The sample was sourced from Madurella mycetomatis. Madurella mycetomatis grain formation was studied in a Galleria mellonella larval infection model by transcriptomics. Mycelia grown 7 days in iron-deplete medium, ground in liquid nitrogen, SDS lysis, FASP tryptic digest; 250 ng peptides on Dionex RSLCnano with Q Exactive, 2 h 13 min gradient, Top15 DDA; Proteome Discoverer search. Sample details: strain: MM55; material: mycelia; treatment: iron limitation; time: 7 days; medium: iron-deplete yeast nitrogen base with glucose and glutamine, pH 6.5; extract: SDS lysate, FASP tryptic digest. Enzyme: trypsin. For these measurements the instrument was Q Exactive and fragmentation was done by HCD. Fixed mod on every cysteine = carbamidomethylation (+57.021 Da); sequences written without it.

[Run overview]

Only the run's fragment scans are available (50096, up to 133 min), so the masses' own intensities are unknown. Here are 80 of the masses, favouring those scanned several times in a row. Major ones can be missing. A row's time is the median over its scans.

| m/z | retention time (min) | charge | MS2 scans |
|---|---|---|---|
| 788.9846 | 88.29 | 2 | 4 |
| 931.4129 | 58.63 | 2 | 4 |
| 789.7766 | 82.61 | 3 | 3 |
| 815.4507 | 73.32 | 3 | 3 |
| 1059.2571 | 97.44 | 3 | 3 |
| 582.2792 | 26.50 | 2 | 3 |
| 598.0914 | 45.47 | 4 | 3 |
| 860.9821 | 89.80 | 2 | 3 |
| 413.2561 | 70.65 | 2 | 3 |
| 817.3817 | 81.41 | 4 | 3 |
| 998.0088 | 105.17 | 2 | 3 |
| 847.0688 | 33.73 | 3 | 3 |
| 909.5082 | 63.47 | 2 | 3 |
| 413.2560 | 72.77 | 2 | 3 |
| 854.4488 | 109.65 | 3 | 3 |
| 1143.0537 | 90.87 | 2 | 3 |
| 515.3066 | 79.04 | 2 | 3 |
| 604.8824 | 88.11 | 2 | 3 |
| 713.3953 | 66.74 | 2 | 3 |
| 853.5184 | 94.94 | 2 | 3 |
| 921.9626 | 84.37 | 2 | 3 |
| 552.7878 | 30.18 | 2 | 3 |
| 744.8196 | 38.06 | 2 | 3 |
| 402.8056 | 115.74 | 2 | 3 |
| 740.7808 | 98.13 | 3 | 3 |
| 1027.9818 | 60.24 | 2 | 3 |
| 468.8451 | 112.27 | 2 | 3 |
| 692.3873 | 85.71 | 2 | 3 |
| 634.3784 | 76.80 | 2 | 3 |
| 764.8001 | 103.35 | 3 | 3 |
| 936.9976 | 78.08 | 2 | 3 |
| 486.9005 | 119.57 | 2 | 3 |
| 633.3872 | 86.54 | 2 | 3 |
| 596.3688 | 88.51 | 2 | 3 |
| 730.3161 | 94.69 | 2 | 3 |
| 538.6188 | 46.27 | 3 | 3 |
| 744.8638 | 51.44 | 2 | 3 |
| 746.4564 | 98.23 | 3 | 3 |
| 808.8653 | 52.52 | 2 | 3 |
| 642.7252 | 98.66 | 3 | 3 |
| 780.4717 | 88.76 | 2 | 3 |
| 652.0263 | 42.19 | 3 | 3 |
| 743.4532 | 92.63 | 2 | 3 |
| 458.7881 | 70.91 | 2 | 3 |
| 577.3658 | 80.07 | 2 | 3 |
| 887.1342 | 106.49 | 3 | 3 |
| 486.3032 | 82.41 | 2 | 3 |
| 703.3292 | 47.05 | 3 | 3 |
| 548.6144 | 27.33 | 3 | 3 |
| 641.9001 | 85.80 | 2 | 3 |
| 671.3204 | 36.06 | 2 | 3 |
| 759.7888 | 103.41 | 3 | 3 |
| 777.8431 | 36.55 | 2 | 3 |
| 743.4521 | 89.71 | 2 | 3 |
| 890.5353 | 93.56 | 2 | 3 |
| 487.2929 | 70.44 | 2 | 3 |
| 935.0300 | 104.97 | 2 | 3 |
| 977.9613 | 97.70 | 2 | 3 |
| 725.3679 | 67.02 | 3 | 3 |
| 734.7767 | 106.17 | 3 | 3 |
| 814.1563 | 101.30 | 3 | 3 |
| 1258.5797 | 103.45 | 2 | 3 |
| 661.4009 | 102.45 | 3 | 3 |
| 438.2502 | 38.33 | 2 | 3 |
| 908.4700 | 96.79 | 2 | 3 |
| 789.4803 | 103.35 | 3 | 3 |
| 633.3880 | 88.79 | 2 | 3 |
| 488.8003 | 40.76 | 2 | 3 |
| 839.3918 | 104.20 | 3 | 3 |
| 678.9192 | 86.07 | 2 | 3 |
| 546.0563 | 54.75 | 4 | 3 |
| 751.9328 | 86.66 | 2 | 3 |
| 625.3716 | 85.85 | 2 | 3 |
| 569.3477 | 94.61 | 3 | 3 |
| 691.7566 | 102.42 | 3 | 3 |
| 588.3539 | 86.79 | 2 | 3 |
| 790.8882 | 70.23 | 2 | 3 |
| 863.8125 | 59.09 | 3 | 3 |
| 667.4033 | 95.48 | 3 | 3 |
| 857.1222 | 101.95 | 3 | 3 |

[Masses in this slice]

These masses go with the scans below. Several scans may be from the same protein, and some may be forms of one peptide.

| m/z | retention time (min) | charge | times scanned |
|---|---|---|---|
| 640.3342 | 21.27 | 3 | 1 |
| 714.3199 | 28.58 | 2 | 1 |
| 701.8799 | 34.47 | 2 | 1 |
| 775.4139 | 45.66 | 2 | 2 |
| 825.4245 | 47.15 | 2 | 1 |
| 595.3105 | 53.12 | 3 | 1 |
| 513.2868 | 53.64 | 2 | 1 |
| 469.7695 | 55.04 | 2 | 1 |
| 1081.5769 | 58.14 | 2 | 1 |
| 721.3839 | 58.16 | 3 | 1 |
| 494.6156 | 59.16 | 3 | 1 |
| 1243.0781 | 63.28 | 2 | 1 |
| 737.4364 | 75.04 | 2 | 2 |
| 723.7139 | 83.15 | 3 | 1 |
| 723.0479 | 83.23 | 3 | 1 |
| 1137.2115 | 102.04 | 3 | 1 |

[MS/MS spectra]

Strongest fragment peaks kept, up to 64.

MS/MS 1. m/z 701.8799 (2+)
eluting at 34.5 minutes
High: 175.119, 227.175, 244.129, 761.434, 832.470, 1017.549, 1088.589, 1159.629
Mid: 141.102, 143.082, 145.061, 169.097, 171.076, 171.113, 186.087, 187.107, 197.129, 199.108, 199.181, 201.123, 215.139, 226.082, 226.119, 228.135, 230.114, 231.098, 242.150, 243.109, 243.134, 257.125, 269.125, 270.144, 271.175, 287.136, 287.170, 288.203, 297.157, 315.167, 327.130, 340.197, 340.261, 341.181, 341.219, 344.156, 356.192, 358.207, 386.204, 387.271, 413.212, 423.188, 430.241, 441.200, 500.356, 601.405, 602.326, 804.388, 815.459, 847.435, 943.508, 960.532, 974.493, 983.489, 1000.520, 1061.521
Fragment annotation:
175.119  y1
288.203  y2
387.271  y3
500.356  y4
601.405  y5
761.434  y6
832.470  y7
960.532  y8
1017.549  y9
1088.589  y10
1159.629  y11
145.061  b2
244.129  b3
315.167  b4
386.204  b5
271.175  y2-NH3
943.508  y8-NH3
1000.520  y9-NH3
226.119  b3-H2O
297.157  b4-H2O
287.170  a4
358.207  a5
143.082  internal AA
171.113  internal VA
186.087  internal GQ
197.129  internal TI-H2O
215.139  internal TI
228.135  internal GVA
242.150  internal VAA
257.125  internal AGQ
Match: SGVAAGQACTIVLR
P(correct): 99%

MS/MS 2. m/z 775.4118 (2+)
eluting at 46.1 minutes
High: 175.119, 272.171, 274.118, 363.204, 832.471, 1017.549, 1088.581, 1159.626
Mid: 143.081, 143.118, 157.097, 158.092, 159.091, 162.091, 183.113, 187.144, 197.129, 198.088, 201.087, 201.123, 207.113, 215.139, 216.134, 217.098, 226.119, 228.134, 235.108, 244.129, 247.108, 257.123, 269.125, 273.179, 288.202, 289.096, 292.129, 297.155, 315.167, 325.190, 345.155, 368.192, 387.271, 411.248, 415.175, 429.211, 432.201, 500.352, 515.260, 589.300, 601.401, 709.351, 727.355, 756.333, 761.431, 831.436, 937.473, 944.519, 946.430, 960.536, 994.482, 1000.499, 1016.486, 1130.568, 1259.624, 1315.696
Compared with scan 1, the neutral mass is about 147.06 Da heavier. Shared peaks include that scan's y4, y5, y6, y7, y8, y9, y10 and y11. Shifted by that mass: that scan's b2 to 292.129 (b3 here).
Fragment annotation:
175.119  y1
288.202  y2
387.271  y3
500.352  y4
601.401  y5
761.431  y6
832.471  y7
960.536  y8
1017.549  y9
1088.581  y10
1159.626  y11
1315.696  y13
235.108  b2
292.129  b3
158.092  y1-NH3
217.098  b2-H2O
274.118  b3-H2O
515.260  b6-H2O
207.113  a2
143.081  internal AA
157.097  internal GV
187.144  internal TI-CO
197.129  internal TI-H2O
215.139  internal TI
226.119  internal SGV-H2O
228.134  internal GVA
244.129  internal SGV
257.123  internal AGQ
315.167  internal SGVA
Match: FSGVAAGQACTIVLR
P(correct): 99%

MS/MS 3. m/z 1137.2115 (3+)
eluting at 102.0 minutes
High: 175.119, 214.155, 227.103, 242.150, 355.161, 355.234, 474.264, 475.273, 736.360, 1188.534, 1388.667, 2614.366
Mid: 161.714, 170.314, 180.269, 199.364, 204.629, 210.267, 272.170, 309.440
Fragment annotation:
175.119  y1
474.264  y4
736.360  y6
1188.534  y10
1388.667  y12
242.150  b2
355.234  b3
214.155  a2
227.103  internal PE
355.161  internal PEQ
Match: QLIYNWPEQLFTDAGIMSIEHADFDGIER isolated at M+1
P(correct): 85%

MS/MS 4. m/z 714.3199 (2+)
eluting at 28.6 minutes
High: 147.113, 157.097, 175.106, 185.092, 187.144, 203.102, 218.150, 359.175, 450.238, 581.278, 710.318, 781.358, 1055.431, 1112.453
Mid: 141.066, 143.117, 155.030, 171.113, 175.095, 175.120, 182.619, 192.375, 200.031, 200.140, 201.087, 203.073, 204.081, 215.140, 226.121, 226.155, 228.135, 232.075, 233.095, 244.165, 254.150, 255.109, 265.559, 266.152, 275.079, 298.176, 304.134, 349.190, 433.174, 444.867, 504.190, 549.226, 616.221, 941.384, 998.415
Fragment annotation:
147.113  y1
218.150  y2
349.190  y3
450.238  y4
581.278  y5
710.318  y6
781.358  y7
941.384  y8
998.415  y9
1055.431  y10
1112.453  y11
203.102  b2
200.140  y2-H2O
185.092  b2-H2O
298.176  b3-H2O
175.106  a2
143.117  internal LG-CO
171.113  internal LG
187.144  internal TL-CO
201.087  internal AE
204.081  internal CA-CO
215.140  internal TL
228.135  internal LGG
232.075  internal CA
233.095  internal MT
275.079  internal GGC
304.134  internal TMA
433.174  internal AEMT
Match: TTLGGGCAEMTMAK
P(correct): 99%

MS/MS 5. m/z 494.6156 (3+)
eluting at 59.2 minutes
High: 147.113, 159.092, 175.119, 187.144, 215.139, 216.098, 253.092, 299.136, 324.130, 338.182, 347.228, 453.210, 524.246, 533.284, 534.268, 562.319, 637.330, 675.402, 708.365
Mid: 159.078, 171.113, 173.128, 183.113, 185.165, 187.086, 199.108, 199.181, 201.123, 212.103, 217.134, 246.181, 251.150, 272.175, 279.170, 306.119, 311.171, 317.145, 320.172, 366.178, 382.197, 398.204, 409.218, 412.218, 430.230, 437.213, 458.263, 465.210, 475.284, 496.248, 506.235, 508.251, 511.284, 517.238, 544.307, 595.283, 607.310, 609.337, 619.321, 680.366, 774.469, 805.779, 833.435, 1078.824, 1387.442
Fragment annotation:
147.113  y1
246.181  y2
347.228  y3
475.284  y4
562.319  y5
675.402  y6
774.469  y7
201.123  b2
338.182  b3
453.210  b4
524.246  b5
637.330  b6
708.365  b7
458.263  y4-NH3
544.307  y5-H2O
183.113  b2-H2O
320.172  b3-H2O
506.235  b5-H2O
619.321  b6-H2O
173.128  a2
496.248  a5
609.337  a6
171.113  internal AV
216.098  internal SQ
251.150  internal LH
253.092  internal HD
299.136  internal SQT-H2O
317.145  internal SQT
324.130  internal HDA
366.178  internal LHD
430.230  internal LSQT
437.213  internal LHDA
Match: SLHDALAVLSQTVK
P(correct): 99%

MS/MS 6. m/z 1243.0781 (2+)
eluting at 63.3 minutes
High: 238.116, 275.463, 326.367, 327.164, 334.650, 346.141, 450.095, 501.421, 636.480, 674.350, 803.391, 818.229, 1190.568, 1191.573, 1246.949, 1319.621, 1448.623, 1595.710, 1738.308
Fragment annotation:
674.350  y6
803.391  y7
1190.568  y11
1595.710  y14
327.164  internal PTQ
1191.573  y11 isotope
Match: (ac)-SSFSPTQIFEEGTTQEKGENAR
P(correct): 60%

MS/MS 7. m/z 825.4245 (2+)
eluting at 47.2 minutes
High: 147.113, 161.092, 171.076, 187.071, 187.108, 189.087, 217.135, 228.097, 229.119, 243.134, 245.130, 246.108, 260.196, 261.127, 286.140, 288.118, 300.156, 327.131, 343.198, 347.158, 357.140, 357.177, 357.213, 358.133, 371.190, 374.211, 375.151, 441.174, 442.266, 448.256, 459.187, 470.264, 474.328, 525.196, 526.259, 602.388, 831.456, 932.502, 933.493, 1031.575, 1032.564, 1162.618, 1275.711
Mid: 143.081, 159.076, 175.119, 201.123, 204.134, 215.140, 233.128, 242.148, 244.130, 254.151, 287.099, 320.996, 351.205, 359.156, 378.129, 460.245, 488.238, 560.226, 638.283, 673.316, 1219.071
Fragment annotation:
147.113  y1
260.196  y2
474.328  y4
602.388  y6
831.456  y8
932.502  y9
1031.575  y10
1162.618  y11
1275.711  y12
189.087  b2
246.108  b3
375.151  b4
488.238  b5
171.076  b2-H2O
228.097  b3-H2O
357.140  b4-H2O
161.092  a2
347.158  a4
287.099  internal NDG
288.118  internal TGE
300.156  internal GEI
343.198  internal GATI
358.133  internal NDGA
Match: STGEIMVTNDGATILK
P(correct): 99%

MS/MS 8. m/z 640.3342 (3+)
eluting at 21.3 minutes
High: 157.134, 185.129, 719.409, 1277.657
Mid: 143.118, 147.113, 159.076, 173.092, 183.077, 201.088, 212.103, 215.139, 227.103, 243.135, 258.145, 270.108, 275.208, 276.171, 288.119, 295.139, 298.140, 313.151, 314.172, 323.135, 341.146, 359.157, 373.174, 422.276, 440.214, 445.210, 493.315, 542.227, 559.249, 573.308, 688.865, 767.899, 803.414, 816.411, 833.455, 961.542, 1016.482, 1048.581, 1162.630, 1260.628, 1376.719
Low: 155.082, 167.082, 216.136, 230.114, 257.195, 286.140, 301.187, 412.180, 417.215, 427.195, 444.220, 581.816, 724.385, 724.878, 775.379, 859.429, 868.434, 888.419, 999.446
Fragment annotation:
147.113  y1
275.208  y2
422.276  y3
493.315  y4
719.409  y6
833.455  y7
961.542  y8
1048.581  y9
1162.630  y10
581.816  y10 2+
1277.657  y11
1376.719  y12
688.865  y12 2+
724.385  y13 2+
767.899  y14 2+
803.414  y15 2+
185.129  b2
314.172  b3
257.195  y2-H2O
573.308  y10-NH3 2+
1260.628  y11-NH3
859.429  y16-NH3 2+
157.134  a2
159.076  internal AS
173.092  internal EA-CO
183.077  internal EA-H2O
201.088  internal EA
212.103  internal NP
215.139  internal LE-CO
216.136  internal SK
227.103  internal PE
230.114  internal ASA
243.135  internal LE
258.145  internal SAV
270.108  internal EAS-H2O
276.171  internal FK
286.140  internal AVD
288.119  internal EAS
298.140  internal PEA
323.135  internal NPE-H2O
341.146  internal NPE
359.157  internal EASA
373.174  internal SAVD
444.220  internal NSKN
445.210  internal PEAF
Match: ALEASAVDNSKNPEAFKK
P(correct): 99%

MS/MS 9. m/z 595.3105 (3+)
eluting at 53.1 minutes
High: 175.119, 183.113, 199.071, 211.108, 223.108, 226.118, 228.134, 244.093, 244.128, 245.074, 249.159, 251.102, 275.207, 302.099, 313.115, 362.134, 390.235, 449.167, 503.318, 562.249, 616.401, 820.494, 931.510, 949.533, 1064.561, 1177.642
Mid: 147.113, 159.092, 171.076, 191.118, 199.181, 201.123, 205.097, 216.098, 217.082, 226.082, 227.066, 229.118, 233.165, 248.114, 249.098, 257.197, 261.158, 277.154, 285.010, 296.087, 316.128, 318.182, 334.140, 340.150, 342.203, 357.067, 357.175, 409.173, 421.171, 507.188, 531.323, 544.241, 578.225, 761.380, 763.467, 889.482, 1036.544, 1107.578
Fragment annotation:
147.113  y1
275.207  y2
390.235  y3
503.318  y4
616.401  y5
763.467  y6
820.494  y7
949.533  y8
1064.561  y9
1177.642  y10
228.134  b2
357.175  b3
257.197  y2-H2O
211.108  b2-NH3
340.150  b3-NH3
302.099  internal DEG
316.128  internal EGF-H2O
318.182  internal GFI
334.140  internal EGF
342.203  internal ILD
449.167  internal DEGF
Match: LNESYLDEGFILDKK
P(correct): 99%

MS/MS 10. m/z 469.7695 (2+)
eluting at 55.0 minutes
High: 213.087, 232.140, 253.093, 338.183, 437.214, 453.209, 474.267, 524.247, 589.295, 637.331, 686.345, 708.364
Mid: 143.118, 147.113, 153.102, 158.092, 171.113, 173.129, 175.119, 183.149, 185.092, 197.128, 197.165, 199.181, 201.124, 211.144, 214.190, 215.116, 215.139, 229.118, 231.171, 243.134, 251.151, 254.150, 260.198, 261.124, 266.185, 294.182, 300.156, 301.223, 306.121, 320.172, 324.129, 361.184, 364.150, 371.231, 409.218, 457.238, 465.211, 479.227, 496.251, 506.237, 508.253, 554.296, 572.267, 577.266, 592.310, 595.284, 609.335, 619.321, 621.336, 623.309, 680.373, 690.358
Relative to scan 5, the neutral mass is about 543.30 Da lighter. The peaks in common include scan 5's b2, b3, b4, b5, b6 and b7. Moved by the same mass: that scan's y7 to 231.171 (y2 here).
Fragment annotation:
231.171  y2
201.124  b2
338.183  b3
453.209  b4
524.247  b5
637.331  b6
708.364  b7
320.172  b3-H2O
506.237  b5-H2O
619.321  b6-H2O
690.358  b7-H2O
173.129  a2
496.251  a5
609.335  a6
680.373  a7
300.156  internal DAL
324.129  internal HDA
437.214  internal LHDA
Match: SLHDALAVL
P(correct): 99%

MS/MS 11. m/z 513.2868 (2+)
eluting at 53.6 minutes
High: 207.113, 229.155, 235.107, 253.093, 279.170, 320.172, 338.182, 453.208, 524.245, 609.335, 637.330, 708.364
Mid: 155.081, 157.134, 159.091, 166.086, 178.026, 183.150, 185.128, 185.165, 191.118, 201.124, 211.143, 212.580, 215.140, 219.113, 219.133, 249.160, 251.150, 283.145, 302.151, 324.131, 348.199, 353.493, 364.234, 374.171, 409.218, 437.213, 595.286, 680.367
Against scan 10, the neutral mass is about 87.03 Da heavier. Recurring here: scan 10's b2, b3, b4, b5, b6 and b7.
Fragment annotation:
219.133  y2
201.124  b2
338.182  b3
453.208  b4
524.245  b5
637.330  b6
708.364  b7
320.172  b3-H2O
609.335  a6
680.367  a7
324.131  internal HDA
437.213  internal LHDA
Match: SLHDALAVLS
P(correct): 99%

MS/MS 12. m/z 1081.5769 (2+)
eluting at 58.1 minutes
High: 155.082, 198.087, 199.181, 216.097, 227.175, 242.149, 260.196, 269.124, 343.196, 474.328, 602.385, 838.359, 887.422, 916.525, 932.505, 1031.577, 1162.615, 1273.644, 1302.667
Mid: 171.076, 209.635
Compared with scan 7, this peptide measures about 512.30 Da heavier. The peaks in common include scan 7's y2, y4, y6, y9, y10 and y11.
Fragment annotation:
260.196  y2
474.328  y4
602.385  y6
932.505  y9
1031.577  y10
1162.615  y11
227.175  b2
199.181  a2
198.087  internal QS-H2O
216.097  internal QS
242.149  internal LQ
343.196  internal GATI
Match: ILQSASTGEIMVTNDGATILK
P(correct): 90%

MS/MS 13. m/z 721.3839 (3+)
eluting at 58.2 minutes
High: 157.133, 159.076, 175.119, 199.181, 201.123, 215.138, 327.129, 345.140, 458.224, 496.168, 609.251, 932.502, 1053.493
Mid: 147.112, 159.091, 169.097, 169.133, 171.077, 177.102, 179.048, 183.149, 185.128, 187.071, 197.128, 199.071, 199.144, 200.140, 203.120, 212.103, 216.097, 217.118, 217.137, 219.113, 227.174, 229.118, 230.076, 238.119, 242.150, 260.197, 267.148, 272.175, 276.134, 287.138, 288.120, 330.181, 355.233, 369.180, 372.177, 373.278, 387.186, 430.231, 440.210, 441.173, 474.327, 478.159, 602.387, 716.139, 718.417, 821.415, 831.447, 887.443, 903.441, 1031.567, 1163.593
Same neutral mass as scan 12, at another charge and at about the same time. The peaks in common include scan 12's b2, y2, y4, y6, y9 and y10.
Fragment annotation:
147.112  y1
260.197  y2
373.278  y3
474.327  y4
602.387  y6
831.447  y8
932.502  y9
1031.567  y10
227.174  b2
355.233  b3
887.443  b9
199.181  a2
Match: ILQSASTGEIMVTNDGATILK
P(correct): 99%

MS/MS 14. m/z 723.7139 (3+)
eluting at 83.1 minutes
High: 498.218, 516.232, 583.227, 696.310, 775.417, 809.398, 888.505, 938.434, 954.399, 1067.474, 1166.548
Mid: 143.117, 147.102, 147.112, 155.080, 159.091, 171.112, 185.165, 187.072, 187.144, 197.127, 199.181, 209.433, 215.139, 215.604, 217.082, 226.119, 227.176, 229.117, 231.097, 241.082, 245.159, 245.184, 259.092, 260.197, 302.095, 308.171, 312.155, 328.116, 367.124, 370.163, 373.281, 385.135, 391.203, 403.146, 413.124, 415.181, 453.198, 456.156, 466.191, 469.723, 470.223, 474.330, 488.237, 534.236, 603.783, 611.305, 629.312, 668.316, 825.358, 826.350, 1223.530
Fragment annotation:
147.112  y1
260.197  y2
373.281  y3
187.144  y3 2+
474.330  y4
775.417  y7
888.505  y8
171.112  b2
308.171  b3
583.227  b5
696.310  b6
809.398  b7
938.434  b8
469.723  b8 2+
1067.474  b9
534.236  b9 2+
1166.548  b10
143.117  a2
668.316  a6
187.072  internal GE
197.127  internal TL-H2O
199.181  internal LI-CO
215.139  internal TL
217.082  internal DT
227.176  internal LI
229.117  internal DL
231.097  internal EE-CO
241.082  internal EE-H2O
259.092  internal EE
302.095  internal GED
403.146  internal GEDT
413.124  internal HCD
415.181  internal IGED
470.223  b8 2+ isotope
Match: LGHCDLIEEVLIGEDTLIK isolated at M+2
P(correct): 99%

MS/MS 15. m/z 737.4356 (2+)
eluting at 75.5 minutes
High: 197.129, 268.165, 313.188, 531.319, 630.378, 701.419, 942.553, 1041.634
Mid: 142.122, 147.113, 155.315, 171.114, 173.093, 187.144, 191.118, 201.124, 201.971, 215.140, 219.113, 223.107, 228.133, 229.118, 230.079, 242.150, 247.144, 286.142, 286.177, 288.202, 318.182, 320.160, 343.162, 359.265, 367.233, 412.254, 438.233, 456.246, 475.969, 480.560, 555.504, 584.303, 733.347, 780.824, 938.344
Fragment annotation:
147.113  y1
359.265  y3
531.319  y5
630.378  y6
701.419  y7
942.553  y10
1041.634  y11
215.140  b2
286.177  b3
197.129  b2-H2O
268.165  b3-H2O
187.144  a2
171.114  internal AV
173.093  internal TA
191.118  internal AF-CO
201.124  internal DL-CO
219.113  internal AF
228.133  internal VGA
229.118  internal DL
242.150  internal GAI
247.144  internal FV
286.142  internal GDL
313.188  internal GAIA
318.182  internal AFV
320.160  internal TAF
343.162  internal AVGD
Match: LTAFVGAIAVGDLVK
P(correct): 99%

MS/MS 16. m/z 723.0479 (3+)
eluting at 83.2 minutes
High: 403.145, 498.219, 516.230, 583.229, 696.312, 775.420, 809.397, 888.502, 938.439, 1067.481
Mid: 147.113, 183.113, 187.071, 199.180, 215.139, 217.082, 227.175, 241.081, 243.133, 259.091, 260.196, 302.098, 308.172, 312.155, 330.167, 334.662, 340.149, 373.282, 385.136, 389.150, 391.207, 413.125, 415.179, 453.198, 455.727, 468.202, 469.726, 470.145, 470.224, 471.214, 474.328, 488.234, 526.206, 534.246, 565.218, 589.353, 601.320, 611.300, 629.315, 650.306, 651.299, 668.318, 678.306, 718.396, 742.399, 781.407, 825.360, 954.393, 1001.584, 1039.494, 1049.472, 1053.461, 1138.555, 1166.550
Fragment annotation:
147.113  y1
260.196  y2
373.282  y3
474.328  y4
589.353  y5
718.396  y6
775.420  y7
888.502  y8
1001.584  y9
308.172  b3
468.202  b4
583.229  b5
696.312  b6
809.397  b7
938.439  b8
469.726  b8 2+
1067.481  b9
534.246  b9 2+
1166.550  b10
565.218  b5-H2O
678.306  b6-H2O
1049.472  b9-H2O
668.318  a6
781.407  a7
1138.555  a10
187.071  internal GE
199.180  internal LI-CO
215.139  internal TL
217.082  internal DT
227.175  internal LI
241.081  internal EE-H2O
243.133  internal IE
259.091  internal EE
302.098  internal GED
312.155  internal DTL-H2O
330.167  internal DTL
389.150  internal CDL
403.145  internal GEDT
413.125  internal HCD
415.179  internal IGED
470.145  internal GHCD
526.206  internal HCDL
Match: LGHCDLIEEVLIGEDTLIK
P(correct): 99%

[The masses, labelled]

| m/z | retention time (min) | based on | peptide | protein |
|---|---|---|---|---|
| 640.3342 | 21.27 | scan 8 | ALEASAVDNSKNPEAFKK | T-complex protein 1 subunit beta (A0A175VTQ2) |
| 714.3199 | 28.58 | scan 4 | TTLGGGCAEMTMAK | T-complex protein 1 subunit beta (A0A175VTQ2) |
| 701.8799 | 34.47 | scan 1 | SGVAAGQACTIVLR | T-complex protein 1 subunit beta (A0A175VTQ2) |
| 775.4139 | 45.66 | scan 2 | FSGVAAGQACTIVLR | T-complex protein 1 subunit beta (A0A175VTQ2) |
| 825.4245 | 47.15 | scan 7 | STGEIMVTNDGATILK | T-complex protein 1 subunit beta (A0A175VTQ2) |
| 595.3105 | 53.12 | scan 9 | LNESYLDEGFILDKK | T-complex protein 1 subunit beta (A0A175VTQ2) |
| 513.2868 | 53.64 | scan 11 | SLHDALAVLS | T-complex protein 1 subunit beta (A0A175VTQ2) |
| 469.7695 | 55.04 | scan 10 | SLHDALAVL | T-complex protein 1 subunit beta (A0A175VTQ2) |
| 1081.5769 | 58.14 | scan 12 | ILQSASTGEIMVTNDGATILK | T-complex protein 1 subunit beta (A0A175VTQ2) |
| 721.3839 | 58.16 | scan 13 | ILQSASTGEIMVTNDGATILK | T-complex protein 1 subunit beta (A0A175VTQ2) |
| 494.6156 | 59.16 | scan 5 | SLHDALAVLSQTVK | T-complex protein 1 subunit beta (A0A175VTQ2) |
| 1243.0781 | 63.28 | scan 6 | (ac)-SSFSPTQIFEEGTTQEKGENAR (uncertain) | T-complex protein 1 subunit beta (A0A175VTQ2), if the peptide is right |
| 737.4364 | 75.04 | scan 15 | LTAFVGAIAVGDLVK | T-complex protein 1 subunit beta (A0A175VTQ2) |
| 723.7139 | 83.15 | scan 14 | LGHCDLIEEVLIGEDTLIK isolated at M+2 | T-complex protein 1 subunit beta (A0A175VTQ2) |
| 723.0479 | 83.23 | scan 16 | LGHCDLIEEVLIGEDTLIK | T-complex protein 1 subunit beta (A0A175VTQ2) |
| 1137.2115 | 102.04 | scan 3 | QLIYNWPEQLFTDAGIMSIEHADFDGIER isolated at M+1 | T-complex protein 1 subunit beta (A0A175VTQ2) |

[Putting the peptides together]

- Scans 1, 2, 3, 4, 5, 7, 8, 9, 10, 11, 12, 13, 14, 15 and 16: 13 peptides of T-complex protein 1 subunit beta (MMYC01_208940, A0A175VTQ2). These scans cover residues 24-38, 49-69, 137-154, 206-220, 291-319, 340-373, 386-399 and 403-416 of its 530 residues. Scan 6 may belong here too.